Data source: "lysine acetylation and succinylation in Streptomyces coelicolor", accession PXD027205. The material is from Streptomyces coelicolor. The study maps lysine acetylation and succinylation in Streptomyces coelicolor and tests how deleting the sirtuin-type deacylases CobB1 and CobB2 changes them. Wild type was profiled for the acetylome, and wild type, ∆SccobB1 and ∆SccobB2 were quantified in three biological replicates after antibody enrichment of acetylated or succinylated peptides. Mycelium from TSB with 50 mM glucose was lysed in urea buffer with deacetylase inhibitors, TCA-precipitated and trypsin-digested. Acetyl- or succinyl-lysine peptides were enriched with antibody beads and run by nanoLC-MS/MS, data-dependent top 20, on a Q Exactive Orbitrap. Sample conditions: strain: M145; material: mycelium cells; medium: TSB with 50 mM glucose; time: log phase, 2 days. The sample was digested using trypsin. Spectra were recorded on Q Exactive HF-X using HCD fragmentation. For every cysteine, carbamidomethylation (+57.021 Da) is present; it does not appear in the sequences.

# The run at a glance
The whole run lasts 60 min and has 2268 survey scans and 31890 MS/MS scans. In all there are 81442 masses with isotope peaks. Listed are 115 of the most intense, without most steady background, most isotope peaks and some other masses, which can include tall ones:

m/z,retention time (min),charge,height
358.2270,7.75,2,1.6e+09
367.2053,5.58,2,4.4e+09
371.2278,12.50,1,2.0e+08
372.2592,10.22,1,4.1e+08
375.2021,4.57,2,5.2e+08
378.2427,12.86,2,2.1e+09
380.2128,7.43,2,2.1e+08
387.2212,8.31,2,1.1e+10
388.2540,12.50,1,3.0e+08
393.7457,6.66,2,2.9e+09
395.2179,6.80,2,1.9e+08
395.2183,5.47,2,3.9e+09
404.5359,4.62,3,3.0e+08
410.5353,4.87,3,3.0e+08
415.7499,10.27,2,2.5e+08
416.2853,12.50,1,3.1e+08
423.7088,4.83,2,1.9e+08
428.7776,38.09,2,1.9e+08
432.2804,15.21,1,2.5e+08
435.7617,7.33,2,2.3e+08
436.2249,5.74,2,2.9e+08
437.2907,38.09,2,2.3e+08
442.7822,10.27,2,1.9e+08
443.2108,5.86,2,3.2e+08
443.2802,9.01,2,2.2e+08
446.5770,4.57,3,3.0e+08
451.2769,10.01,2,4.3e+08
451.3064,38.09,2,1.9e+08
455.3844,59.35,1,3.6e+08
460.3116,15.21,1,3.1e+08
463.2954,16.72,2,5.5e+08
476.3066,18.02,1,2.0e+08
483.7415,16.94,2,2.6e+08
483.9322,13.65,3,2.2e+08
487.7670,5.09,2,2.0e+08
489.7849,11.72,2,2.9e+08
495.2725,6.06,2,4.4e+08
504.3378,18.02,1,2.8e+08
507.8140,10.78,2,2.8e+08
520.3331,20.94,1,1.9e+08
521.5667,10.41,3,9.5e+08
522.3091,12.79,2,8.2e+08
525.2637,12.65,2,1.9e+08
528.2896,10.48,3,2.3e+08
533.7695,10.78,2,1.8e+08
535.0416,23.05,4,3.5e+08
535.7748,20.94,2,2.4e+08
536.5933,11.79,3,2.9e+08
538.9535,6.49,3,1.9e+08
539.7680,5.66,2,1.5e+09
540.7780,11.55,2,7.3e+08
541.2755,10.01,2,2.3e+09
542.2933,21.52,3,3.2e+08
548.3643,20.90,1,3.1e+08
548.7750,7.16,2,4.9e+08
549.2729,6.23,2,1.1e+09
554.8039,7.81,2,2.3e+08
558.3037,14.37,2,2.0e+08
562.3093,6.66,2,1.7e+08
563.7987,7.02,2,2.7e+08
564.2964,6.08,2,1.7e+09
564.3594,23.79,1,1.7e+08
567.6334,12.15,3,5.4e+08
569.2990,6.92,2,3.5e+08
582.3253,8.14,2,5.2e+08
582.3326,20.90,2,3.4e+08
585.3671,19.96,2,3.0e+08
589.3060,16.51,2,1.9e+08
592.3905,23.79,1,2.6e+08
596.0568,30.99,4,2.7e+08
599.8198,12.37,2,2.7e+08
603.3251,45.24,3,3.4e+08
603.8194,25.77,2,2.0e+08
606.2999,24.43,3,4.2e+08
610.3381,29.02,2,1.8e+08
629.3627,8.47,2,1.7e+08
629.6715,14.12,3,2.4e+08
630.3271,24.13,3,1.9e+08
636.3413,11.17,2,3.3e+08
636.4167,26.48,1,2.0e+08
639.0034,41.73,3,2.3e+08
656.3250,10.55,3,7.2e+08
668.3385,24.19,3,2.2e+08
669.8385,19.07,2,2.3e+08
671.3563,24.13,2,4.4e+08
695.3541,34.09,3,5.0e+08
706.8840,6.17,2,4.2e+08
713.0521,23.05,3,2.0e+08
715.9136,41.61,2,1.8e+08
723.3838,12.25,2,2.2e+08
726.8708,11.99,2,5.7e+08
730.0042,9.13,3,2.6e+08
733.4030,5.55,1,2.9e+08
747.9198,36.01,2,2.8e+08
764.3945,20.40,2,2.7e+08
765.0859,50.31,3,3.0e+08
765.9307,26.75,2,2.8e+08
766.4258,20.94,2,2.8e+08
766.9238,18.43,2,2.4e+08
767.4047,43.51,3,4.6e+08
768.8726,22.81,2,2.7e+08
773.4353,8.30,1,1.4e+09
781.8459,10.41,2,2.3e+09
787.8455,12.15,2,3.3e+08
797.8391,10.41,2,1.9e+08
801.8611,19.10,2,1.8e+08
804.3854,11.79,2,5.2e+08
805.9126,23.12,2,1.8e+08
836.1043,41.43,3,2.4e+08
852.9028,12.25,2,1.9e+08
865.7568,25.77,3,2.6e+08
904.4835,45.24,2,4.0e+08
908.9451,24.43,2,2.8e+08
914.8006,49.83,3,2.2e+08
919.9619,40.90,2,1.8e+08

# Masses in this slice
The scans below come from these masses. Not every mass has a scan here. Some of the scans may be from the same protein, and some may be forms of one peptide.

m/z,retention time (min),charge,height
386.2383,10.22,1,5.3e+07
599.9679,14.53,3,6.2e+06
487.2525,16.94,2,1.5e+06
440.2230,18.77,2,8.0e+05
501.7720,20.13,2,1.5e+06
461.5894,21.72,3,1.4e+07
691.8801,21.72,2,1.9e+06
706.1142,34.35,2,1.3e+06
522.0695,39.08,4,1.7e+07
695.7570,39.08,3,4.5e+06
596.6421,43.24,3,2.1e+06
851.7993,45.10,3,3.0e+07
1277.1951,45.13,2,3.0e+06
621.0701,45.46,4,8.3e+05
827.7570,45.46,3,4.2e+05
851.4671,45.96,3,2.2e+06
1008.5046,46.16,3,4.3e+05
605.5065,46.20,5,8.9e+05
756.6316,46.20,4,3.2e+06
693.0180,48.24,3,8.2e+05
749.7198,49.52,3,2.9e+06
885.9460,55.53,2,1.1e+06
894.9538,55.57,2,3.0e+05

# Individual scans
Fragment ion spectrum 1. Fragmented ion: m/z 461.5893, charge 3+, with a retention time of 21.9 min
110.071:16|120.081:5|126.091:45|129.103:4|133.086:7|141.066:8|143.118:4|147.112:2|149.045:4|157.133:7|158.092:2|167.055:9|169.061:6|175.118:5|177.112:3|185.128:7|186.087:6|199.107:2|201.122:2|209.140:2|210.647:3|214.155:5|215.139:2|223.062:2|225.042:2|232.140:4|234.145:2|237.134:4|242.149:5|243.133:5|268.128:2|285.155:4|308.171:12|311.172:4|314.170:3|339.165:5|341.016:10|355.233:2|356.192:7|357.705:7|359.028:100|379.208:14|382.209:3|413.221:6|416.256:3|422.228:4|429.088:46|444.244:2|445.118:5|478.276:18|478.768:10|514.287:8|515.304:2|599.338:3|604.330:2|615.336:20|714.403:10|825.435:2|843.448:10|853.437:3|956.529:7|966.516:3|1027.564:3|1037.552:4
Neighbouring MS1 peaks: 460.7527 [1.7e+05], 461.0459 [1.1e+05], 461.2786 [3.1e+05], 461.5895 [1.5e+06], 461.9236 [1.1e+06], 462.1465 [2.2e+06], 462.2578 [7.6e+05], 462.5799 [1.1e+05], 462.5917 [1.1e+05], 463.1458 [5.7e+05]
Top hit: ANK(ac)ALEVHVFGR (confidence 0.99)
Identified fragments: 110.071 imm. H | 120.081 imm. F | 126.091 imm. K(ac)-NH3 | 143.118 imm. K(ac) | 158.092 a2 | 169.061 b2-NH3 | 175.118 y1 | 186.087 b2 | 232.140 y2 | 308.171 y5^2 | 314.170 internal ALE | 339.165 b3-NH3 | 355.233 internal K(ac)AL | 356.192 b3 | 357.705 y6^2 | 379.208 y3 | 413.221 y7-H2O^2 | 422.228 y7^2 | 444.244 b8-H2O^2 | 478.276 y4 | 478.768 y8^2 | 514.287 y9^2 | 599.338 y10^2 | 615.336 y5 | 714.403 y6 | 825.435 y7-H2O | 843.448 y7 | 956.529 y8 | 1027.564 y9

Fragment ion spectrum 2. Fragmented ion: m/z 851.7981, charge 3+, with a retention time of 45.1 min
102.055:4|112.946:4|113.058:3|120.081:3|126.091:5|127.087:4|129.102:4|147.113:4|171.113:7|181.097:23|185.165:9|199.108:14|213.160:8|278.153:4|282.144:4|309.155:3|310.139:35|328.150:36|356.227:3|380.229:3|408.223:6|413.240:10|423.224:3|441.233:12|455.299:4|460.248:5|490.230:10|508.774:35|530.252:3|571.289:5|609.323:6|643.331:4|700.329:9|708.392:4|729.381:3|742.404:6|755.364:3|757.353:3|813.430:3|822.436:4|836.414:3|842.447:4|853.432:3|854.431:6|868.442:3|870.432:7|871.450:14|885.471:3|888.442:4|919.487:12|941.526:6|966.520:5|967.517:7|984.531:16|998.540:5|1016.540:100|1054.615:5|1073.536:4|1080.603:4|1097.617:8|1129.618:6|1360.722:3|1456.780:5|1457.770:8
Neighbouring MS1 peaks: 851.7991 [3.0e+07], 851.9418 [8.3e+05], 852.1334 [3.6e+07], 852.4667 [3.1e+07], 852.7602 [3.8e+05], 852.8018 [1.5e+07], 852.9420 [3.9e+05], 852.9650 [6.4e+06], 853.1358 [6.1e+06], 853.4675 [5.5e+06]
Top hit: VLAK(carb)TADELLPTEIPPNVYEGLK (confidence 0.80)
Identified fragments: 102.055 imm. E | 129.102 y1-H2O | 147.113 y1 | 171.113 internal GL | 181.097 internal PT-H2O | 185.165 a2 | 199.108 internal PT | 213.160 b2 | 309.155 internal PPN | 310.139 internal PTE-H2O | 328.150 internal PTE | 356.227 internal LAK(carb) | 408.223 internal PPNV | 441.233 internal LPTE | 455.299 b4 | 460.248 y8^2 | 508.774 y9^2 | 571.289 internal PPNVY | 609.323 y5 | 700.329 internal PPNVYE | 708.392 y6 | 742.404 b7 | 822.436 y7 | 853.432 b8-H2O | 854.431 b8-NH3 | 871.450 b8 | 919.487 y8 | 966.520 b9-H2O | 967.517 b9-NH3 | 984.531 b9 | 998.540 y9-H2O | 1016.540 y9 | 1080.603 b10-NH3 | 1097.617 b10 | 1129.618 y10 | 1456.780 y13

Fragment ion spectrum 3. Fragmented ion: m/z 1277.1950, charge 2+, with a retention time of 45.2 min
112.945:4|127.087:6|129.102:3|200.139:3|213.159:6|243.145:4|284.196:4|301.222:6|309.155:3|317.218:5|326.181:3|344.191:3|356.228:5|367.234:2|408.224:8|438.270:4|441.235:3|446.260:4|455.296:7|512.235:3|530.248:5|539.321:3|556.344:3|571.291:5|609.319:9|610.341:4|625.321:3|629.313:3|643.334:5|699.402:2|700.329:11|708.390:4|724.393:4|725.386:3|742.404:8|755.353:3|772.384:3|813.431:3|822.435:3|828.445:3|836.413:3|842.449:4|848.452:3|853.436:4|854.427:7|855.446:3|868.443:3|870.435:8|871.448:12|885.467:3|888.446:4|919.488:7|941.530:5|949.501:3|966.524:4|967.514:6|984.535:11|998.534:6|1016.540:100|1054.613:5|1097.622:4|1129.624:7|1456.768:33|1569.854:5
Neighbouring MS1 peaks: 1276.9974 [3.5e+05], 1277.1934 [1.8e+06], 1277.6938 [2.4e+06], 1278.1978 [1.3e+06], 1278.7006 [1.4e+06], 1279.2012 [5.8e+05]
Top hit: VLAK(carb)TADELLPTEIPPNVYEGLK (confidence 0.90)
Identified fragments: 129.102 y1-H2O | 213.159 b2 | 243.145 internal AK(carb) | 284.196 b3 | 309.155 internal PPN | 317.218 y3 | 326.181 internal AK(carb)T-H2O | 344.191 internal AK(carb)T | 356.228 internal LAK(carb) | 408.224 internal PPNV | 438.270 b4-NH3 | 441.235 internal LPTE | 446.260 y4 | 455.296 b4 | 539.321 b5-NH3 | 556.344 b5 | 609.319 y5 | 700.329 internal PPNVYE | 708.390 y6 | 724.393 b7-H2O | 725.386 b7-NH3 | 742.404 b7 | 822.435 y7 | 853.436 b8-H2O | 854.427 b8-NH3 | 871.448 b8 | 919.488 y8 | 966.524 b9-H2O | 967.514 b9-NH3 | 984.535 b9 | 998.534 y9-H2O | 1016.540 y9 | 1097.622 b10 | 1129.624 y10 | 1456.768 y13 | 1569.854 y14

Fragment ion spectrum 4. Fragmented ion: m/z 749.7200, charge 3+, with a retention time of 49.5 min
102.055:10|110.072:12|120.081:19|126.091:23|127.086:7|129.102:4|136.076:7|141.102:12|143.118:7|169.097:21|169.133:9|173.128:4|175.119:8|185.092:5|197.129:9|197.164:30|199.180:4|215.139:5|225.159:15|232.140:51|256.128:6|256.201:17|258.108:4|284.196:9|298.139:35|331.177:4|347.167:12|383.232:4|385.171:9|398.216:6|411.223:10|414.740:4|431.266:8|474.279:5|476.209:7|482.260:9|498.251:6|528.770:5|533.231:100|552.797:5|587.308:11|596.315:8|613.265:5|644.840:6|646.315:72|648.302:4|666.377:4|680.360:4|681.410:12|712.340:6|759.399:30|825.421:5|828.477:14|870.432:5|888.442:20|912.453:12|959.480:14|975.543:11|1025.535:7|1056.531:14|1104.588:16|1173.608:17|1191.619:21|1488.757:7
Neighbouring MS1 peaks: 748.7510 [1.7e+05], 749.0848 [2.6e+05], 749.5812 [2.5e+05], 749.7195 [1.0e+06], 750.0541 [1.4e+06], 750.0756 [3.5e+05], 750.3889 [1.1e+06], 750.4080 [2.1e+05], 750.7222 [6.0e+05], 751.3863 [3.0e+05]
Top hit: K(ac)LFLHFFESPAEILGEDGR (confidence 0.99)
Identified fragments: 102.055 imm. E | 110.072 imm. H | 120.081 imm. F | 126.091 imm. K(ac)-NH3 | 141.102 internal PA-CO | 143.118 a1 | 169.097 internal PA | 175.119 y1 | 185.092 internal SP | 232.140 y2 | 256.128 internal SPA | 256.201 a2 | 284.196 b2 | 298.139 internal PAE | 347.167 y3 | 385.171 internal ESPA | 398.216 internal FLH | 411.223 internal PAEI | 414.740 b6^2 | 431.266 b3 | 476.209 y4 | 528.770 y10^2 | 533.231 y5 | 552.797 b8^2 | 587.308 b9-H2O^2 | 596.315 b9^2 | 644.840 b10^2 | 646.315 y6 | 680.360 b11^2 | 681.410 b5 | 759.399 y7 | 828.477 b6 | 870.432 y8-H2O | 888.442 y8 | 959.480 y9 | 975.543 b7 | 1056.531 y10 | 1104.588 b8 | 1173.608 b9-H2O | 1191.619 b9 | 1488.757 b12

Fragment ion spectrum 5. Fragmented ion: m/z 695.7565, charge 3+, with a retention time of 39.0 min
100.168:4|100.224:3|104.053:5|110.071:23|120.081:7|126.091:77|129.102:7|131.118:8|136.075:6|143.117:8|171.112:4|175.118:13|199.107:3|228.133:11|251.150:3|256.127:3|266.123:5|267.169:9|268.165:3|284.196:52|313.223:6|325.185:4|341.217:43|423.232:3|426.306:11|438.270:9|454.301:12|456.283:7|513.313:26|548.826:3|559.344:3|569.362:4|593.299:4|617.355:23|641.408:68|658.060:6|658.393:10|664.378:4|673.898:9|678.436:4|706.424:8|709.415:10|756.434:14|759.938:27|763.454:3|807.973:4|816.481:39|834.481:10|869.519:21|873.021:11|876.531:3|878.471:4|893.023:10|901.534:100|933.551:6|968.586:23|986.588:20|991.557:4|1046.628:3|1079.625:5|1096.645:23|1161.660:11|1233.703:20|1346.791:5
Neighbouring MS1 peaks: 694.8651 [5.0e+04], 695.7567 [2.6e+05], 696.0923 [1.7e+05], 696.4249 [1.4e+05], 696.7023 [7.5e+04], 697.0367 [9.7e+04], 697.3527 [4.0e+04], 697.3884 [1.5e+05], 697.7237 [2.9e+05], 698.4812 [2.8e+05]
Top hit: IK(ac)GIITALHQVLDKPQIR (confidence 0.99)
Identified fragments: 110.071 imm. H | 126.091 imm. K(ac)-NH3 | 143.117 imm. K(ac) | 171.112 b3^2 | 175.118 y1 | 228.133 internal K(ac)G | 251.150 internal LH | 266.123 internal HQ | 267.169 b2-NH3 | 284.196 b2 | 313.223 a3 | 341.217 b3 | 423.232 internal TALH | 426.306 a4 | 454.301 b4 | 456.283 internal VLDK | 513.313 y4 | 548.826 y9^2 | 559.344 b10^2 | 617.355 y10^2 | 641.408 y5 | 658.060 y17^3 | 658.393 y17^3 isotope | 673.898 y11^2 | 709.415 y12^2 | 756.434 y6 | 759.938 y13^2 | 807.973 y14-NH3^2 | 816.481 y14^2 | 869.519 y7 | 873.021 y15^2 | 893.023 y16-NH3^2 | 901.534 y16^2 | 968.586 y8 | 986.588 y17^2 | 1079.625 y9-NH3 | 1096.645 y9 | 1233.703 y10 | 1346.791 y11

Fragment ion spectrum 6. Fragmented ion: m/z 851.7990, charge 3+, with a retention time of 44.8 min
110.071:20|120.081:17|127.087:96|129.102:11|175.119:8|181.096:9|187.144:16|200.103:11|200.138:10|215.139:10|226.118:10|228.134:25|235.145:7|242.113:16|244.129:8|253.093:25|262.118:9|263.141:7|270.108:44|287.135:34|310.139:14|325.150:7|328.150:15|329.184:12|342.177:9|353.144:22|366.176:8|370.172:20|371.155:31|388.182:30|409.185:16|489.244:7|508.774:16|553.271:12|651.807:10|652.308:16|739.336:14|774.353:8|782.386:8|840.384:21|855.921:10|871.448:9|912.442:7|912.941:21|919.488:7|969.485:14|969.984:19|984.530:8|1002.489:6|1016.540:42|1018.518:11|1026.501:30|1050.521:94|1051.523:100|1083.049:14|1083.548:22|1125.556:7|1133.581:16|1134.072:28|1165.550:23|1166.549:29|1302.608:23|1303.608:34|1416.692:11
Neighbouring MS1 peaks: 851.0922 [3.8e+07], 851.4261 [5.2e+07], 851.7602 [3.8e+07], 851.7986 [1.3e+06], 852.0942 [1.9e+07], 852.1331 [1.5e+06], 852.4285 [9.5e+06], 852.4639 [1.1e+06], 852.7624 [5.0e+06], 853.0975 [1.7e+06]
Top hit: VLAK(carb)TADELLPTEIPPNVYEGLK (confidence 0.40)
Identified fragments: 129.102 y1-H2O | 508.774 y9^2 | 871.448 b8 | 919.488 y8 | 984.530 b9 | 1016.540 y9

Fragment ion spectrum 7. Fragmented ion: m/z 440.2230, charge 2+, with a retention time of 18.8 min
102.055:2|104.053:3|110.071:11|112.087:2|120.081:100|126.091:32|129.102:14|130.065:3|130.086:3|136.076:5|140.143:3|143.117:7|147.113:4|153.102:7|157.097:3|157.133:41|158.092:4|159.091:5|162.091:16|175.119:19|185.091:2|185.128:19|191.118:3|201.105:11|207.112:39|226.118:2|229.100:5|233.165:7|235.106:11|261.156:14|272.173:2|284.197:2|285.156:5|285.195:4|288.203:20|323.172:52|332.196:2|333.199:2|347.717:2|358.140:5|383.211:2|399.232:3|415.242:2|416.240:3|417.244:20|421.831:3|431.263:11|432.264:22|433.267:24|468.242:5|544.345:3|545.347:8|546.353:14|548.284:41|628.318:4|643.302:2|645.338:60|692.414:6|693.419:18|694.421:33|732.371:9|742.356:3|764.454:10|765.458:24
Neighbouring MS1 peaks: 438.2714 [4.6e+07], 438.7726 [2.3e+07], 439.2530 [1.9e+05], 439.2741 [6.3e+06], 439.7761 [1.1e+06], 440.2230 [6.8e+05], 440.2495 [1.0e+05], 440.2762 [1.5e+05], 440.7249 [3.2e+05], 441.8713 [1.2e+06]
Top hit: FSPMELR (confidence 0.98)
Identified fragments: 102.055 imm. E | 104.053 imm. M | 112.087 imm. R-NH3 | 120.081 imm. F | 157.097 internal SP-CO | 158.092 y1-NH3 | 175.119 y1 | 185.091 internal SP | 201.105 internal PM-CO | 207.112 a2 | 229.100 internal PM | 235.106 b2 | 288.203 y2 | 323.172 y5^2 | 358.140 internal PME | 399.232 y3-H2O | 417.244 y3 | 548.284 y4 | 645.338 y5 | 732.371 y6

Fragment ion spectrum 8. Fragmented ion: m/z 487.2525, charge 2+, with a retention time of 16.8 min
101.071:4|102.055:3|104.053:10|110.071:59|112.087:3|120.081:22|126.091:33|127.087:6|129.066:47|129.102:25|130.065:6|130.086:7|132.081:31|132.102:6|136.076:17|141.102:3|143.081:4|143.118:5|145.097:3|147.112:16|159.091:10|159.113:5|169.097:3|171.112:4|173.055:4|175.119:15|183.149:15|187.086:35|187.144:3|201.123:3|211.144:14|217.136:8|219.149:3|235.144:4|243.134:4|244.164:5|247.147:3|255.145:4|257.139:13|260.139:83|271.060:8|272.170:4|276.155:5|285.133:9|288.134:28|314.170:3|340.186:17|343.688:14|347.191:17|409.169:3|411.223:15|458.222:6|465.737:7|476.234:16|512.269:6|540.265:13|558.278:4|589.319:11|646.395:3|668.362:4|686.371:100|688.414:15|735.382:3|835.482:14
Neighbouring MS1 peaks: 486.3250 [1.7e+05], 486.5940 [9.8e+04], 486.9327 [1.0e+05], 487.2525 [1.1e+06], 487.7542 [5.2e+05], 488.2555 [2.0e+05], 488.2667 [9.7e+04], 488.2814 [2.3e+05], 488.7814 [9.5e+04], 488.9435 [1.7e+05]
Top hit: TWPLEAEK (confidence 0.98)
Identified fragments: 102.055 imm. E | 129.102 y1-H2O | 130.086 y1-NH3 | 147.112 y1 | 159.091 imm. W | 260.139 a2 | 276.155 y2 | 288.134 b2 | 314.170 internal LEA | 340.186 internal PLE | 343.688 y6^2 | 347.191 y3 | 411.223 internal PLEA | 458.222 y4-H2O | 476.234 y4 | 540.265 internal PLEAE | 589.319 y5 | 668.362 y6-H2O | 686.371 y6

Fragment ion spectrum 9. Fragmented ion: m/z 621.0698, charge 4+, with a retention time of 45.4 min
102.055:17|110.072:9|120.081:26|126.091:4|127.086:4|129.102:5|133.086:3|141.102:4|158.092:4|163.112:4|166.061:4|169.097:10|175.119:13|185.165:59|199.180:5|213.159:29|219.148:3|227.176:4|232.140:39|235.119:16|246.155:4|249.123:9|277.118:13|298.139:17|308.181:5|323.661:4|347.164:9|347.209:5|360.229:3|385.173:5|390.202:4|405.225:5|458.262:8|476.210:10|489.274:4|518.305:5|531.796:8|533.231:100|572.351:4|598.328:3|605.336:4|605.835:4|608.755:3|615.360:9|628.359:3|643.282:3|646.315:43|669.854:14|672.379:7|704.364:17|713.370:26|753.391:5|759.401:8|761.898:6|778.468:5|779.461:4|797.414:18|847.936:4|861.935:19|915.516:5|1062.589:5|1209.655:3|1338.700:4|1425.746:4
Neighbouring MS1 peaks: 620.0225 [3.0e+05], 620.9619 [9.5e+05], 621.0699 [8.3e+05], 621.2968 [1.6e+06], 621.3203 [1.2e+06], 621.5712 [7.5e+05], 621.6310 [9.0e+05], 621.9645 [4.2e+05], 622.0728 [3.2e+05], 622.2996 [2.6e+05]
Relative to scan 4, the neutral mass is about 234.11 Da heavier. Shared peaks include that scan's y1, y2, y3, y4, y5, y6 and y7. Shifted by that mass, divided by the ion's charge: scan 4's b2 to 518.305 (b4 here), b5 to 915.516 (b7 here), b6 to 1062.589 (b8 here), b6^2 to 531.796 (b8^2 here), b7 to 1209.655 (b9 here).
Top hit: PHK(ac)LFLHFFESPAEILGEDGR (confidence 0.99)
Identified fragments: 102.055 imm. E | 110.072 imm. H | 120.081 imm. F | 126.091 imm. K(ac)-NH3 | 141.102 internal PA-CO | 158.092 y1-NH3 | 169.097 internal PA | 175.119 y1 | 199.180 internal IL-CO | 227.176 internal IL | 232.140 y2 | 235.119 b2 | 249.123 internal FE-CO | 277.118 internal FE | 298.139 internal PAE | 323.661 y6^2 | 347.164 y3 | 385.173 internal ESPA | 405.225 b3 | 458.262 b7^2 | 476.210 y4 | 518.305 b4 | 531.796 b8^2 | 533.231 y5 | 605.336 b9^2 | 605.835 b9^2 isotope | 646.315 y6 | 669.854 b10^2 | 704.364 b11-H2O^2 | 713.370 b11^2 | 759.401 y7 | 761.898 b12^2 | 778.468 b6 | 797.414 b13^2 | 861.935 b14^2 | 915.516 b7 | 1062.589 b8 | 1209.655 b9 | 1338.700 b10 | 1425.746 b11

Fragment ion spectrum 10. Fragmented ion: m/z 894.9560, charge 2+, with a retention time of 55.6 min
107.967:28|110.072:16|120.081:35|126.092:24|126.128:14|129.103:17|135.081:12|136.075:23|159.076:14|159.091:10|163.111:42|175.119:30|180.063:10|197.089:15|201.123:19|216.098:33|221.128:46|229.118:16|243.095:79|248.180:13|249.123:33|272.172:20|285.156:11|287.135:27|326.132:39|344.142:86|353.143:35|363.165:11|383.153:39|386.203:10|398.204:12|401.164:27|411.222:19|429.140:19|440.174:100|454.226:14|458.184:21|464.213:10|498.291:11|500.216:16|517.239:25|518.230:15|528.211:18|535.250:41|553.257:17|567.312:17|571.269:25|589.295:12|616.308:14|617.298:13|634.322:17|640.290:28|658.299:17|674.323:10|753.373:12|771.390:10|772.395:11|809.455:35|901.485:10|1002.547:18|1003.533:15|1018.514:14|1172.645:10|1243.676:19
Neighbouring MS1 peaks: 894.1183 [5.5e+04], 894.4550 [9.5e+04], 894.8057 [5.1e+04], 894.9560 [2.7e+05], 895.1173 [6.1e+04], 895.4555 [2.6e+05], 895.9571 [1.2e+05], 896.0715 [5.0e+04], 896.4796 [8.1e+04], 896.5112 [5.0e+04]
Top hit: Q(deam)ADMVAK(ac)TLENWAIR (confidence 0.25); or QADMVAK(ac)TLENWAIR at M+1 (confidence 0.20)
A deamidated peptide is hard to tell from a heavier isotope of the unmodified one.
Identified fragments, taking the likeliest candidate: 126.092 imm. K(ac)-NH3 | 159.091 imm. W | 175.119 y1 | 429.140 b4-H2O | 528.211 b5-H2O | 771.390 y6-NH3 | 901.485 y7 | 1002.547 y8 | 1172.645 y9 | 1243.676 y10

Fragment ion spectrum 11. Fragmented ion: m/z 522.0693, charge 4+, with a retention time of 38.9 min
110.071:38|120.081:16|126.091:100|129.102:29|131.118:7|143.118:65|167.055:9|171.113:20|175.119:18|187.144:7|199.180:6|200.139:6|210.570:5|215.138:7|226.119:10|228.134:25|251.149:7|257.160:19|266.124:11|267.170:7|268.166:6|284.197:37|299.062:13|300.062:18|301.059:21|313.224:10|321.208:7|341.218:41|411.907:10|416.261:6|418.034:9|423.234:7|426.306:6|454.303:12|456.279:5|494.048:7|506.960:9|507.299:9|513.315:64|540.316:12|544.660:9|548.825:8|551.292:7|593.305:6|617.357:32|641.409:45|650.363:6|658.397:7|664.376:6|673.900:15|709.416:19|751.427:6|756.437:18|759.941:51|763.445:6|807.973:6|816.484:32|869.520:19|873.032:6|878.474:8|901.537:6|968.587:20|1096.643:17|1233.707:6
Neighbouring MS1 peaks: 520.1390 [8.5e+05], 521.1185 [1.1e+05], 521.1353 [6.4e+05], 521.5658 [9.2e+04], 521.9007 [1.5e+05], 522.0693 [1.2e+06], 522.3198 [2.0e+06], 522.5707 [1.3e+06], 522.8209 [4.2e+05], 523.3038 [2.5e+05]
The same neutral mass as scan 5, at another charge and at about the same time. The peaks in common include that scan's y10, y10^2, y11^2, y12^2, y13^2, y14^2, y15^2 and y16^2.
Top hit: IK(ac)GIITALHQVLDKPQIR (confidence 0.99)
Identified fragments: 110.071 imm. H | 126.091 imm. K(ac)-NH3 | 143.118 imm. K(ac) | 171.113 b3^2 | 175.119 y1 | 187.144 internal IT-CO | 200.139 internal K(ac)G-CO | 215.138 internal IT | 226.119 internal PQ | 228.134 internal K(ac)G | 251.149 internal LH | 257.160 y4^2 | 266.124 internal HQ | 267.170 b2-NH3 | 284.197 b2 | 313.224 a3 | 321.208 y5^2 | 341.218 b3 | 411.907 y10^3 | 416.261 y3 | 423.234 internal TALH | 426.306 a4 | 454.303 b4 | 456.279 internal VLDK | 506.960 y13^3 | 507.299 y13^3 isotope | 513.315 y4 | 540.316 y9-NH3^2 | 544.660 y14^3 | 548.825 y9^2 | 617.357 y10^2 | 641.409 y5 | 673.900 y11^2 | 709.416 y12^2 | 751.427 y13-NH3^2 | 756.437 y6 | 759.941 y13^2 | 807.973 y14-NH3^2 | 816.484 y14^2 | 869.520 y7 | 873.032 y15^2 | 901.537 y16^2 | 968.587 y8 | 1096.643 y9 | 1233.707 y10

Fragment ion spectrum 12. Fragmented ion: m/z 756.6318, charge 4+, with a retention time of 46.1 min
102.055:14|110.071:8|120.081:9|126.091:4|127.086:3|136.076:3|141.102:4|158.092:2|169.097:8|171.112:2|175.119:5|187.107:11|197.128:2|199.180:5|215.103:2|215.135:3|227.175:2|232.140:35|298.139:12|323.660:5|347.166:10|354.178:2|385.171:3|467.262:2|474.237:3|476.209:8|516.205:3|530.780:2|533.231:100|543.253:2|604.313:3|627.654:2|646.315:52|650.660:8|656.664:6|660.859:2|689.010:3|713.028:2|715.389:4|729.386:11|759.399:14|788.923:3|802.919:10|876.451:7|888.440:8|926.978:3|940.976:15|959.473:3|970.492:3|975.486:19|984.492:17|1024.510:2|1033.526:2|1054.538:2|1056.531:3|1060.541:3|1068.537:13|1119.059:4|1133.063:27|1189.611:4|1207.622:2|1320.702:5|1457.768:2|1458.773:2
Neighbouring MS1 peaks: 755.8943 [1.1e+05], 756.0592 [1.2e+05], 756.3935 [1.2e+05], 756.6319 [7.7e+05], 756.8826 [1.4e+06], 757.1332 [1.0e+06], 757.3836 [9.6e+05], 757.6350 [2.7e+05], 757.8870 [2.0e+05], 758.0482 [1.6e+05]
Against scan 9, the neutral mass is about 542.25 Da heavier. Shared peaks include that scan's y1, y2, y3, y4, y5, y6, y6^2 and y7. Shifted by that mass, divided by the ion's charge: that scan's b6 to 1320.702 (b11 here), b7 to 1457.768 (b12 here), b7^2 to 729.386 (b12^2 here), b8^2 to 802.919 (b13^2 here), b9^2 to 876.451 (b14^2 here).
Top hit: DVGDRPHK(ac)LFLHFFESPAEILGEDGR (confidence 0.99)
Identified fragments: 102.055 imm. E | 110.071 imm. H | 120.081 imm. F | 126.091 imm. K(ac)-NH3 | 141.102 internal PA-CO | 158.092 y1-NH3 | 169.097 internal PA | 171.112 internal LG | 175.119 y1 | 187.107 a2 | 199.180 internal IL-CO | 215.103 b2 | 227.175 internal IL | 232.140 y2 | 298.139 internal PAE | 323.660 y6^2 | 347.166 y3 | 385.171 internal ESPA | 474.237 b8^2 | 476.209 y4 | 516.205 y5-NH3 | 530.780 b9^2 | 533.231 y5 | 543.253 b5 | 604.313 b10^2 | 627.654 b15^3 | 646.315 y6 | 656.664 b16^3 | 660.859 b11^2 | 689.010 b17^3 | 729.386 b12^2 | 759.399 y7 | 802.919 b13^2 | 876.451 b14^2 | 888.440 y8 | 940.976 b15^2 | 959.473 y9 | 975.486 b16-H2O^2 | 984.492 b16^2 | 1024.510 b17-NH3^2 | 1056.531 y10 | 1068.537 b18^2 | 1133.063 b19^2 | 1207.622 b10 | 1320.702 b11 | 1457.768 b12 | 1458.773 b12 isotope

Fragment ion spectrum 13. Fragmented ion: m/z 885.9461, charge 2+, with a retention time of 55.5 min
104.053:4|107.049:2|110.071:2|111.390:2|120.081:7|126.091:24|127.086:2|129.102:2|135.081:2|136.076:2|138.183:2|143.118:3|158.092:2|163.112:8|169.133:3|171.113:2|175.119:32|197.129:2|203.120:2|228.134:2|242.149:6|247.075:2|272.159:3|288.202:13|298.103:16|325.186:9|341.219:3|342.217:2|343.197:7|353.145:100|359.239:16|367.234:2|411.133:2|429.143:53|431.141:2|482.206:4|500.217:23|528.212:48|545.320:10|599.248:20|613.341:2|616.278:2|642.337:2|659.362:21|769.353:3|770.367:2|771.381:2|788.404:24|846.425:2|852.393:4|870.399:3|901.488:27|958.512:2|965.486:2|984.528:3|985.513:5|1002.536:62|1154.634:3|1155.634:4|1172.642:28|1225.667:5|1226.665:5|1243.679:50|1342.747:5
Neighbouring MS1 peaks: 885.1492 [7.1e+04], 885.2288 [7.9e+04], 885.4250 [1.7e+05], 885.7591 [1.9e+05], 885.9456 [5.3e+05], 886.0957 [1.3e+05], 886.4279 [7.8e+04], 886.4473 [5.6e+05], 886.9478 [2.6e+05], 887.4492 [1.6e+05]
Top hit: (pyro)-QADMVAK(ac)TLENWAIR (confidence 0.99)
Identified fragments: 104.053 imm. M | 126.091 imm. K(ac)-NH3 | 143.118 imm. K(ac) | 158.092 y1-NH3 | 171.113 internal VA | 175.119 y1 | 242.149 internal AK(ac) | 247.075 internal DM | 272.159 internal K(ac)T | 288.202 y2 | 298.103 b3 | 325.186 internal AK(ac)T-H2O | 341.219 internal VAK(ac) | 342.217 y3-NH3 | 343.197 internal AK(ac)T | 359.239 y3 | 411.133 b4-H2O | 429.143 b4 | 500.217 a5 | 528.212 b5 | 545.320 y4 | 599.248 b6 | 613.341 y10-H2O^2 | 642.337 y5-NH3 | 659.362 y5 | 769.353 b7 | 771.381 y6-NH3 | 788.404 y6 | 852.393 b8-H2O | 870.399 b8 | 901.488 y7 | 984.528 y8-H2O | 985.513 y8-NH3 | 1002.536 y8 | 1154.634 y9-H2O | 1155.634 y9-H2O isotope | 1172.642 y9 | 1225.667 y10-H2O | 1226.665 y10-H2O isotope | 1243.679 y10 | 1342.747 y11

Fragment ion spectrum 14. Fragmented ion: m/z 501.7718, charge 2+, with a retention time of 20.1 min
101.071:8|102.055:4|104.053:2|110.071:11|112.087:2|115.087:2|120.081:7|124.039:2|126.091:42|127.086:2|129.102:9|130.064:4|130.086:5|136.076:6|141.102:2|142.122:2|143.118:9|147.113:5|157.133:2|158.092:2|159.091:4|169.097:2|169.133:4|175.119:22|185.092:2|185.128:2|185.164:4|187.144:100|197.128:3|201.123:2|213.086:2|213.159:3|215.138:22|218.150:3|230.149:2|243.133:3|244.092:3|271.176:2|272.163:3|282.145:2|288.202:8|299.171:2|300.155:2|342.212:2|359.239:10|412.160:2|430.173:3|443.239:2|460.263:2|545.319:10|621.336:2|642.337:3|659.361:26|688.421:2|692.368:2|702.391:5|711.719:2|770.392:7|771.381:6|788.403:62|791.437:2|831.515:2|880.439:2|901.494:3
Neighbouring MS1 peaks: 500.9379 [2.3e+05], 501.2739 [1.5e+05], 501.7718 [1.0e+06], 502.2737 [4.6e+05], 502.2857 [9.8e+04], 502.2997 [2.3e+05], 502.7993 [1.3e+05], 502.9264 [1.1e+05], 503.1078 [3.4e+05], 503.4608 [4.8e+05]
Against scan 13, the neutral mass is about 768.35 Da lighter. Shared peaks include that scan's y1, y2, y3, y4, y5, y6 and y7.
Top hit: TLENWAIR (confidence 0.99)
Identified fragments: 102.055 imm. E | 112.087 imm. R-NH3 | 157.133 internal AI-CO | 158.092 y1-NH3 | 159.091 imm. W | 175.119 y1 | 185.128 internal AI | 187.144 a2 | 197.128 b2-H2O | 215.138 b2 | 243.133 internal LE | 244.092 internal EN | 271.176 y2-NH3 | 288.202 y2 | 342.212 y3-NH3 | 359.239 y3 | 412.160 internal ENW-H2O | 430.173 internal ENW | 545.319 y4 | 642.337 y5-NH3 | 659.361 y5 | 770.392 y6-H2O | 771.381 y6-NH3 | 788.403 y6 | 901.494 y7

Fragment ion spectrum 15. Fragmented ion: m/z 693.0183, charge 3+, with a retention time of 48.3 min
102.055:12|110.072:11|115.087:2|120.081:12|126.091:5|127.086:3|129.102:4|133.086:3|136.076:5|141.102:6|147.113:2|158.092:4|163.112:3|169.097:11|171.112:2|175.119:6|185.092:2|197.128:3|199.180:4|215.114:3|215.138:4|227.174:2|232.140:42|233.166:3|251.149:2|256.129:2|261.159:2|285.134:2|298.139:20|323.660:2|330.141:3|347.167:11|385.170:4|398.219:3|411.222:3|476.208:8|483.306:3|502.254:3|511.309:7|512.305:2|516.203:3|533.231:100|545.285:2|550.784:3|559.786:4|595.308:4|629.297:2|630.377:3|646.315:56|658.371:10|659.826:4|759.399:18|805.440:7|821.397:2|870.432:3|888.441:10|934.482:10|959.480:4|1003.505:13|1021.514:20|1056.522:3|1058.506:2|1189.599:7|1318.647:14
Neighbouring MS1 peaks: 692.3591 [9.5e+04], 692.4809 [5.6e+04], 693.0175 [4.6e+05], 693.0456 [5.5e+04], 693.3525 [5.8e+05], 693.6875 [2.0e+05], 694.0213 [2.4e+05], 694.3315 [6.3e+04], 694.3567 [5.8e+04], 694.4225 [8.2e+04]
Compared with scan 4, the neutral mass is about 170.11 Da lighter. Shared peaks include scan 4's y3, y4, y5, y6, y7, y8, y9 and y10. Shifted by that mass: scan 4's b3 to 261.159 (b2 here), b6 to 658.371 (b5 here), b7 to 805.440 (b6 here), b8 to 934.482 (b7 here), b9 to 1021.514 (b8 here).
Top hit: LFLHFFESPAEILGEDGR (confidence 0.99)
Identified fragments: 102.055 imm. E | 110.072 imm. H | 120.081 imm. F | 141.102 internal PA-CO | 158.092 y1-NH3 | 169.097 internal PA | 171.112 internal LG | 175.119 y1 | 185.092 internal SP | 199.180 internal IL-CO | 215.114 y2-NH3 | 227.174 internal IL | 232.140 y2 | 233.166 a2 | 251.149 internal LH | 256.129 internal SPA | 261.159 b2 | 285.134 internal HF | 298.139 internal PAE | 323.660 y6^2 | 330.141 y3-NH3 | 347.167 y3 | 385.170 internal ESPA | 398.219 internal FLH | 411.222 internal PAEI | 476.208 y4 | 502.254 b8-H2O^2 | 516.203 y5-NH3 | 533.231 y5 | 545.285 internal FLHF | 550.784 b9-H2O^2 | 559.786 b9^2 | 595.308 b10^2 | 630.377 a5 | 646.315 y6 | 658.371 b5 | 659.826 b11^2 | 759.399 y7 | 805.440 b6 | 870.432 y8-H2O | 888.441 y8 | 934.482 b7 | 959.480 y9 | 1003.505 b8-H2O | 1021.514 b8 | 1056.522 y10 | 1189.599 b10 | 1318.647 b11

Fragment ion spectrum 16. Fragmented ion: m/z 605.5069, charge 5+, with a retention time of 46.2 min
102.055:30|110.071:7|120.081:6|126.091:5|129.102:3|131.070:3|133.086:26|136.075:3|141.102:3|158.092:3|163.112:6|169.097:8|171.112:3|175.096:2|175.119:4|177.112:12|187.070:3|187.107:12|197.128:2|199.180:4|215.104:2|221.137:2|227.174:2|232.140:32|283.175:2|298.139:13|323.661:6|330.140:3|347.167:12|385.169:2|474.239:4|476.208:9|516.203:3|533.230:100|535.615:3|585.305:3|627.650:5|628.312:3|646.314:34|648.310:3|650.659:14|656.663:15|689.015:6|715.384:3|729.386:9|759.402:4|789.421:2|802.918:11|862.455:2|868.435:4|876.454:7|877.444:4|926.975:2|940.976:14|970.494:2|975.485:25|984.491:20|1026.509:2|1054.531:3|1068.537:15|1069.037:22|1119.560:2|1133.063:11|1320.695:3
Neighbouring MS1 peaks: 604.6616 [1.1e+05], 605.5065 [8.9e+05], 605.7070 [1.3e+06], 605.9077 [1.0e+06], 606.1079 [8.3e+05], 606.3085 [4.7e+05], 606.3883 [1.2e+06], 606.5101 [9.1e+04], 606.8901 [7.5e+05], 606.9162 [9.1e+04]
The same neutral mass as scan 12, in a different charge state and at about the same time. Shared peaks include that scan's y1, y2, y3, y4, y5, y6, y6^2 and y7.
Top hit: DVGDRPHK(ac)LFLHFFESPAEILGEDGR (confidence 0.99)
Identified fragments: 102.055 imm. E | 110.071 imm. H | 120.081 imm. F | 126.091 imm. K(ac)-NH3 | 141.102 internal PA-CO | 158.092 y1-NH3 | 169.097 internal PA | 171.112 internal LG | 175.119 y1 | 187.070 internal GE | 187.107 a2 | 199.180 internal IL-CO | 215.104 b2 | 227.174 internal IL | 232.140 y2 | 298.139 internal PAE | 323.661 y6^2 | 330.140 y3-NH3 | 347.167 y3 | 385.169 internal ESPA | 474.239 b8^2 | 476.208 y4 | 516.203 y5-NH3 | 533.230 y5 | 535.615 b13^3 | 627.650 b15^3 | 646.314 y6 | 656.663 b16^3 | 689.015 b17^3 | 729.386 b12^2 | 759.402 y7 | 802.918 b13^2 | 876.454 b14^2 | 940.976 b15^2 | 975.485 b16-H2O^2 | 984.491 b16^2 | 1068.537 b18^2 | 1069.037 b18^2 isotope | 1133.063 b19^2 | 1320.695 b11

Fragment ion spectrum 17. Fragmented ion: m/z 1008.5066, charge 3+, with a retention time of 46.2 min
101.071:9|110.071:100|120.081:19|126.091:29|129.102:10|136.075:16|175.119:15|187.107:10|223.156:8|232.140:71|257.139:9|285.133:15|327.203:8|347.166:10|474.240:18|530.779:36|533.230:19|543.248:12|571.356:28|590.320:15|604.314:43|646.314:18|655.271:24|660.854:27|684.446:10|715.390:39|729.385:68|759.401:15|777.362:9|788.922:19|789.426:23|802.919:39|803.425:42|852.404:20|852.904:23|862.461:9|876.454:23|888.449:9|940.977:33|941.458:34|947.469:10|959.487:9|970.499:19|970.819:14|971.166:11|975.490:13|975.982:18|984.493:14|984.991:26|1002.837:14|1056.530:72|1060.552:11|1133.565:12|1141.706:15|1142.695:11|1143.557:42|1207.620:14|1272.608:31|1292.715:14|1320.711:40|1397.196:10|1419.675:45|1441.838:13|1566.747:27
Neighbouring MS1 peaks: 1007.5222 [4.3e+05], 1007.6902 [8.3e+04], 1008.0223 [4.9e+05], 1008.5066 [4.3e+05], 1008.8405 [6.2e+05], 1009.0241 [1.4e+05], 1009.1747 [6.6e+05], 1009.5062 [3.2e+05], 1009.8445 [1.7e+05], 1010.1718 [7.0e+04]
The same neutral mass as scan 12, at another charge and at about the same time. The peaks in common include that scan's y2, y3, y5, y6, y7, y8, y9 and y10.
Top hit: DVGDRPHK(ac)LFLHFFESPAEILGEDGR (confidence 0.99)
Identified fragments: 110.071 imm. H | 120.081 imm. F | 126.091 imm. K(ac)-NH3 | 175.119 y1 | 187.107 a2 | 232.140 y2 | 257.139 internal HF-CO | 285.133 internal HF | 347.166 y3 | 474.240 b8^2 | 530.779 b9^2 | 533.230 y5 | 543.248 b5 | 604.314 b10^2 | 646.314 y6 | 660.854 b11^2 | 729.385 b12^2 | 759.401 y7 | 777.362 b7 | 802.919 b13^2 | 803.425 b13^2 isotope | 852.404 y15^2 | 852.904 y15^2 isotope | 876.454 b14^2 | 888.449 y8 | 940.977 b15^2 | 941.458 y9-H2O | 947.469 b8 | 959.487 y9 | 975.490 b16-H2O^2 | 975.982 b16-NH3^2 | 984.493 b16^2 | 984.991 b16^2 isotope | 1002.837 prec-NH3^3 | 1056.530 y10 | 1060.552 b9 | 1143.557 y11 | 1207.620 b10 | 1272.608 y12 | 1292.715 a11 | 1320.711 b11 | 1419.675 y13 | 1566.747 y14

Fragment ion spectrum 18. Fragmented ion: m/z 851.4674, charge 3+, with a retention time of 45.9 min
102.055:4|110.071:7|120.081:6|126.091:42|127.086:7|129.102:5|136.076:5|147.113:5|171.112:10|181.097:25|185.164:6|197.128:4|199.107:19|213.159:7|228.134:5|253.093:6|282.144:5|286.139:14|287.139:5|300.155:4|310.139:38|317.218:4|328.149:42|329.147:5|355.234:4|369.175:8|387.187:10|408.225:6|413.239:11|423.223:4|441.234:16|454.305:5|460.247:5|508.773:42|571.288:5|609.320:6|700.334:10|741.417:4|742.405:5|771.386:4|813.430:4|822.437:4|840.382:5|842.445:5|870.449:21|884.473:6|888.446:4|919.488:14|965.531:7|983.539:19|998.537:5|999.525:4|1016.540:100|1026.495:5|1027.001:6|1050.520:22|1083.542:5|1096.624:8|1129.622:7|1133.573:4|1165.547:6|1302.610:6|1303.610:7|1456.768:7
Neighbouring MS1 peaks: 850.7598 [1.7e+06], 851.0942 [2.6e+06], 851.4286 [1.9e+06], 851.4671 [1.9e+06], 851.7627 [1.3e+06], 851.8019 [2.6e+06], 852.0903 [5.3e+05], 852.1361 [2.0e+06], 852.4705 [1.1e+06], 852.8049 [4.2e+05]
Relative to scan 3, the neutral mass is about 1.00 Da lighter. The peaks in common include that scan's b2, y3, y5, y7, y8, y9, y10 and y13. Shifted by that mass: that scan's b4 to 454.305, b7 to 741.417, b8 to 870.449, b9 to 983.539, b10 to 1096.624.
Top hit: VLAK(ac)TADELLPTEIPPNVYEGLK (confidence 0.99)
Identified fragments: 102.055 imm. E | 126.091 imm. K(ac)-NH3 | 129.102 y1-H2O | 136.076 imm. Y | 147.113 y1 | 171.112 internal GL | 181.097 internal PT-H2O | 185.164 a2 | 199.107 internal PT | 213.159 b2 | 282.144 internal EGL-H2O | 300.155 internal EGL | 310.139 internal PTE-H2O | 317.218 y3 | 328.149 internal PTE | 355.234 internal LAK(ac) | 408.225 internal PPNV | 441.234 internal LPTE | 454.305 b4 | 460.247 y8^2 | 508.773 y9^2 | 571.288 internal PPNVY | 609.320 y5 | 700.334 internal PPNVYE | 741.417 b7 | 822.437 y7 | 870.449 b8 | 919.488 y8 | 965.531 b9-H2O | 983.539 b9 | 998.537 y9-H2O | 999.525 y18^2 | 1016.540 y9 | 1096.624 b10 | 1129.622 y10 | 1456.768 y13

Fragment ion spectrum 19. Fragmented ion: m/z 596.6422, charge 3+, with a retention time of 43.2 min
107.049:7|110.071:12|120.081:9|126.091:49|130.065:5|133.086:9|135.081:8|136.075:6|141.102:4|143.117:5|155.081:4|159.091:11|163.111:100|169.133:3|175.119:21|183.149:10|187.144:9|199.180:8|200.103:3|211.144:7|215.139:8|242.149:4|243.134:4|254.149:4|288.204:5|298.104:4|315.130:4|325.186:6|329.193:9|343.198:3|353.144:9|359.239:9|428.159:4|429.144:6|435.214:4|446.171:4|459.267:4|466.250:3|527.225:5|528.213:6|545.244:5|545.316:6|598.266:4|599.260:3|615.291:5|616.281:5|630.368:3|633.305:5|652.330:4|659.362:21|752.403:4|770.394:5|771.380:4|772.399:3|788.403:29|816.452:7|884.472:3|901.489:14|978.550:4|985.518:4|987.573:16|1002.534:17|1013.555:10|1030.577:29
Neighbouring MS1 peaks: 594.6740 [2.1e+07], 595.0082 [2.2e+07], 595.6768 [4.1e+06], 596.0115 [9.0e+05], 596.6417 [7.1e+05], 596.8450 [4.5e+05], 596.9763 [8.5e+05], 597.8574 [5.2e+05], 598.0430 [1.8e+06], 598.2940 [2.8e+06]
Against scan 13, this peptide measures about 17.03 Da heavier. Shared peaks include that scan's y1, y2, y3, y4, y5, y6, y7 and y8. Shifted by that mass: scan 13's b3 to 315.130, b4 to 446.171, b5 to 545.244, b6 to 616.281.
Top hit: QADMVAK(ac)TLENWAIR (confidence 0.99)
Identified fragments: 126.091 imm. K(ac)-NH3 | 143.117 imm. K(ac) | 159.091 imm. W | 175.119 y1 | 200.103 b2 | 288.204 y2 | 298.104 b3-NH3 | 315.130 b3 | 325.186 internal AK(ac)T-H2O | 343.198 internal AK(ac)T | 359.239 y3 | 428.159 b4-H2O | 429.144 b4-NH3 | 435.214 b8-H2O^2 | 446.171 b4 | 527.225 b5-H2O | 528.213 b5-NH3 | 545.244 b5 | 545.316 y4 | 598.266 b6-H2O | 616.281 b6 | 659.362 y5 | 770.394 y6-H2O | 771.380 y6-NH3 | 788.403 y6 | 901.489 y7 | 985.518 y8-NH3 | 1002.534 y8

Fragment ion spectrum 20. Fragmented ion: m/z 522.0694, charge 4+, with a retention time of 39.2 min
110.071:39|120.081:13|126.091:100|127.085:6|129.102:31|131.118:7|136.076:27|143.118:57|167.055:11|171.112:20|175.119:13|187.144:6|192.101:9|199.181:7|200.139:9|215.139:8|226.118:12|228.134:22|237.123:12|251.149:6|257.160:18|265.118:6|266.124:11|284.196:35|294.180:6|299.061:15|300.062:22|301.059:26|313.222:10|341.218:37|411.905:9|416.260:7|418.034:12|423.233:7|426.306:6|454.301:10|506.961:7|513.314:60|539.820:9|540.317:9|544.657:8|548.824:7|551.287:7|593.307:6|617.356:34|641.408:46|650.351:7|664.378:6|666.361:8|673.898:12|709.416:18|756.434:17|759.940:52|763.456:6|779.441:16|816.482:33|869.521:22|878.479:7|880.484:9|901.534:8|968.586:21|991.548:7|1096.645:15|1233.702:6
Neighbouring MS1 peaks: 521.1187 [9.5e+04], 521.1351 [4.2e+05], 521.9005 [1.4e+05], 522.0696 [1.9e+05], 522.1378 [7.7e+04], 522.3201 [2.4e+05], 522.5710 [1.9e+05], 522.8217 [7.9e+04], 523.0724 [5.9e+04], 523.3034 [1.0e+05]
The same precursor as scan 11 and at about the same time. Recurring here: that scan's y10^3, y11^2, y12^2, y13^2, y13^3, y14^2, y14^3 and y16^2.
Top hit: IK(ac)GIITALHQVLDKPQIR (confidence 0.99)
Identified fragments: 110.071 imm. H | 126.091 imm. K(ac)-NH3 | 143.118 imm. K(ac) | 171.112 b3^2 | 175.119 y1 | 187.144 internal IT-CO | 200.139 internal K(ac)G-CO | 215.139 internal IT | 226.118 internal PQ | 228.134 internal K(ac)G | 251.149 internal LH | 257.160 y4^2 | 266.124 internal HQ | 284.196 b2 | 313.222 a3 | 341.218 b3 | 411.905 y10^3 | 416.260 y3 | 423.233 internal TALH | 426.306 a4 | 454.301 b4 | 506.961 y13^3 | 513.314 y4 | 539.820 y9-H2O^2 | 540.317 y9-NH3^2 | 544.657 y14^3 | 548.824 y9^2 | 617.356 y10^2 | 641.408 y5 | 673.898 y11^2 | 709.416 y12^2 | 756.434 y6 | 759.940 y13^2 | 816.482 y14^2 | 869.521 y7 | 901.534 y16^2 | 968.586 y8 | 1096.645 y9 | 1233.702 y10

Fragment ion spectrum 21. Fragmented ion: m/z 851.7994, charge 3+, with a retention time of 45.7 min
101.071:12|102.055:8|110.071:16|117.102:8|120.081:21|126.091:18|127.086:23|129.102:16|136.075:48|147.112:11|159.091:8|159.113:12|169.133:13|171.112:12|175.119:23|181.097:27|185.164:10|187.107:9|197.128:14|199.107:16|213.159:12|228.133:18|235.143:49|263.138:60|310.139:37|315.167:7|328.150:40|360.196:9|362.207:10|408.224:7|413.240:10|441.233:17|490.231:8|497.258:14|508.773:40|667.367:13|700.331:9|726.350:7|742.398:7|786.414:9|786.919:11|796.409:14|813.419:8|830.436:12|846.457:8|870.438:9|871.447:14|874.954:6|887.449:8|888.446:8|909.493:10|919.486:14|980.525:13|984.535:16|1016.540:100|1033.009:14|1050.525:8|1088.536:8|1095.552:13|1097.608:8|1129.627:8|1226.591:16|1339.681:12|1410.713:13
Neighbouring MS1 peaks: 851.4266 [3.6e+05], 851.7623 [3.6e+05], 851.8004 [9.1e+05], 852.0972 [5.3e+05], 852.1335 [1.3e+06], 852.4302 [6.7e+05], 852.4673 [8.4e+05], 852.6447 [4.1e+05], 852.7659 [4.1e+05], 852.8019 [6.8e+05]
Top hit: VLAK(carb)TADELLPTEIPPNVYEGLK (confidence 0.35)
Identified fragments: 102.055 imm. E | 129.102 y1-H2O | 136.075 imm. Y | 147.112 y1 | 159.113 y3^2 | 185.164 a2 | 213.159 b2 | 310.139 internal PTE-H2O | 328.150 internal PTE | 408.224 internal PPNV | 441.233 internal LPTE | 508.773 y9^2 | 700.331 internal PPNVYE | 871.447 b8 | 919.486 y8 | 984.535 b9 | 1016.540 y9 | 1129.627 y10

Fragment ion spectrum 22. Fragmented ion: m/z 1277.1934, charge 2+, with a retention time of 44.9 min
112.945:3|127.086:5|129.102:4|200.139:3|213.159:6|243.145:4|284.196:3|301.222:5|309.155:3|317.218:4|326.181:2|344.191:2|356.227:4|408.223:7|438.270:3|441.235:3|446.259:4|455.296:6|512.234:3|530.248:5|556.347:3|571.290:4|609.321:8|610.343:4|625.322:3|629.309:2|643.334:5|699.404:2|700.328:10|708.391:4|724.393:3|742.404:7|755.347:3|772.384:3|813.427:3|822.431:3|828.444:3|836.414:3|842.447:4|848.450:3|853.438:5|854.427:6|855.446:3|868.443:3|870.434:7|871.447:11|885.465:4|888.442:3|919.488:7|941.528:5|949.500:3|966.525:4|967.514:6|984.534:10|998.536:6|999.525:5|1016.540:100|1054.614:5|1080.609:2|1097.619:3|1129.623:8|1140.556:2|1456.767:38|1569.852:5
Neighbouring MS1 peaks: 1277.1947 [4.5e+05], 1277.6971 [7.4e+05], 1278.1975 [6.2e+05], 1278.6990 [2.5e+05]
Same precursor as scan 3 and at about the same time. Shared peaks include that scan's y5, y6, y7, y8, y9, y10, y13 and y14.
Top hit: VLAK(carb)TADELLPTEIPPNVYEGLK (confidence 0.90)
Identified fragments: 129.102 y1-H2O | 213.159 b2 | 243.145 internal AK(carb) | 284.196 b3 | 309.155 internal PPN | 317.218 y3 | 326.181 internal AK(carb)T-H2O | 344.191 internal AK(carb)T | 356.227 internal LAK(carb) | 408.223 internal PPNV | 438.270 b4-NH3 | 441.235 internal LPTE | 446.259 y4 | 455.296 b4 | 556.347 b5 | 571.290 internal PPNVY | 609.321 y5 | 700.328 internal PPNVYE | 708.391 y6 | 724.393 b7-H2O | 742.404 b7 | 822.431 y7 | 853.438 b8-H2O | 854.427 b8-NH3 | 871.447 b8 | 919.488 y8 | 966.525 b9-H2O | 967.514 b9-NH3 | 984.534 b9 | 998.536 y9-H2O | 999.525 y18^2 | 1016.540 y9 | 1097.619 b10 | 1129.623 y10 | 1456.767 y13 | 1569.852 y14

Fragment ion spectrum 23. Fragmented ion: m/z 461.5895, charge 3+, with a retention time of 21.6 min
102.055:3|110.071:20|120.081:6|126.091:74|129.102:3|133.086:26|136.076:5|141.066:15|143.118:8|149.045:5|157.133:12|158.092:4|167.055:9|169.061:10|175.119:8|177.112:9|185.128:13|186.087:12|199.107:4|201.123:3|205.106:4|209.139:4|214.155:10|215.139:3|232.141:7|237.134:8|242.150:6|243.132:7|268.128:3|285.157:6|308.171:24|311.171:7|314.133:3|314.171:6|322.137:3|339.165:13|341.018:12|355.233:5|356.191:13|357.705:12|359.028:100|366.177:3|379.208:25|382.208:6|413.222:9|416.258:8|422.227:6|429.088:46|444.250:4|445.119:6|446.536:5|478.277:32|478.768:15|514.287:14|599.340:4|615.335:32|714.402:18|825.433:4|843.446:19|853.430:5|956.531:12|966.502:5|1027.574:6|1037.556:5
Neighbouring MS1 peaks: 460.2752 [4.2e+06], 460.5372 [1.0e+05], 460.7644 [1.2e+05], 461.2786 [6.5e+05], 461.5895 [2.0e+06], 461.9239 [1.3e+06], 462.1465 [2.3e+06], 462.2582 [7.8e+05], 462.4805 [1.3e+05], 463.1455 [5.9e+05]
The same precursor as scan 1 and at about the same time. The peaks in common include that scan's y6^2, y7, y7^2, y8, y8^2, y9, y9^2 and y10^2.
Top hit: ANK(ac)ALEVHVFGR (confidence 0.99)
Identified fragments: 102.055 imm. E | 110.071 imm. H | 120.081 imm. F | 126.091 imm. K(ac)-NH3 | 143.118 imm. K(ac) | 157.133 internal AL-CO | 158.092 a2 | 169.061 b2-NH3 | 175.119 y1 | 185.128 internal AL | 186.087 b2 | 209.139 internal VH-CO | 214.155 internal K(ac)A-CO | 215.139 internal LE-CO | 232.141 y2 | 237.134 internal VH | 242.150 internal K(ac)A | 243.132 internal LE | 285.157 internal NK(ac) | 308.171 y5^2 | 314.171 internal ALE | 339.165 b3-NH3 | 355.233 internal K(ac)AL | 356.191 b3 | 357.705 y6^2 | 366.177 internal EVH | 379.208 y3 | 413.222 y7-H2O^2 | 422.227 y7^2 | 478.277 y4 | 478.768 y8^2 | 514.287 y9^2 | 599.340 y10^2 | 615.335 y5 | 714.402 y6 | 825.433 y7-H2O | 843.446 y7 | 956.531 y8 | 1027.574 y9

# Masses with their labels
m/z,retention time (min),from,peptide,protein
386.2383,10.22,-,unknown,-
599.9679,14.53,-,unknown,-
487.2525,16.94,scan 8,TWPLEAEK,ferredoxin--NADP(+) reductase (Q9RK35)
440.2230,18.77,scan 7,FSPMELR,ferredoxin--NADP(+) reductase (Q9RK35)
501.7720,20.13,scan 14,TLENWAIR,ferredoxin--NADP(+) reductase (Q9RK35)
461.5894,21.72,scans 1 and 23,ANK(ac)ALEVHVFGR,ferredoxin--NADP(+) reductase (Q9RK35)
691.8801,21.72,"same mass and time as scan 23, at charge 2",ANK(ac)ALEVHVFGR,ferredoxin--NADP(+) reductase (Q9RK35)
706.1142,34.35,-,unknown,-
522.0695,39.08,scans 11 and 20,IK(ac)GIITALHQVLDKPQIR,ferredoxin--NADP(+) reductase (Q9RK35)
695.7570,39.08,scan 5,IK(ac)GIITALHQVLDKPQIR,ferredoxin--NADP(+) reductase (Q9RK35)
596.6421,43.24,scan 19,QADMVAK(ac)TLENWAIR,ferredoxin--NADP(+) reductase (Q9RK35)
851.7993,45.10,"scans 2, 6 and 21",VLAK(carb)TADELLPTEIPPNVYEGLK (uncertain),"ferredoxin--NADP(+) reductase (Q9RK35), if the peptide is right"
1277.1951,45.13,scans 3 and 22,VLAK(carb)TADELLPTEIPPNVYEGLK,ferredoxin--NADP(+) reductase (Q9RK35)
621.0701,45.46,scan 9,PHK(ac)LFLHFFESPAEILGEDGR,ferredoxin--NADP(+) reductase (Q9RK35)
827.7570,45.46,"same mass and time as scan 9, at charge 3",PHK(ac)LFLHFFESPAEILGEDGR,ferredoxin--NADP(+) reductase (Q9RK35)
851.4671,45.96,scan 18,VLAK(ac)TADELLPTEIPPNVYEGLK,ferredoxin--NADP(+) reductase (Q9RK35)
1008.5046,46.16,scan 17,DVGDRPHK(ac)LFLHFFESPAEILGEDGR,ferredoxin--NADP(+) reductase (Q9RK35)
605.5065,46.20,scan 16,DVGDRPHK(ac)LFLHFFESPAEILGEDGR,ferredoxin--NADP(+) reductase (Q9RK35)
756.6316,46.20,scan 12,DVGDRPHK(ac)LFLHFFESPAEILGEDGR,ferredoxin--NADP(+) reductase (Q9RK35)
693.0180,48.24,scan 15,LFLHFFESPAEILGEDGR,ferredoxin--NADP(+) reductase (Q9RK35)
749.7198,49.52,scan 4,K(ac)LFLHFFESPAEILGEDGR,ferredoxin--NADP(+) reductase (Q9RK35)
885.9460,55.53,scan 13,(pyro)-QADMVAK(ac)TLENWAIR,ferredoxin--NADP(+) reductase (Q9RK35)
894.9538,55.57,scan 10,Q(deam)ADMVAK(ac)TLENWAIR (only a guess),"ferredoxin--NADP(+) reductase (Q9RK35), if the peptide is right"

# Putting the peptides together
- Scans 1, 3, 4, 5, 7, 8, 9, 11, 12, 13, 14, 15, 16, 17, 18, 19, 20, 22 and 23: 11 peptides of ferredoxin--NADP(+) reductase (SCO0681, Q9RK35). These scans cover residues 60-77, 141-148, 164-198, 206-212 and 244-284 of its 454 residues. Scans 2, 6, 10 and 21 may belong here too.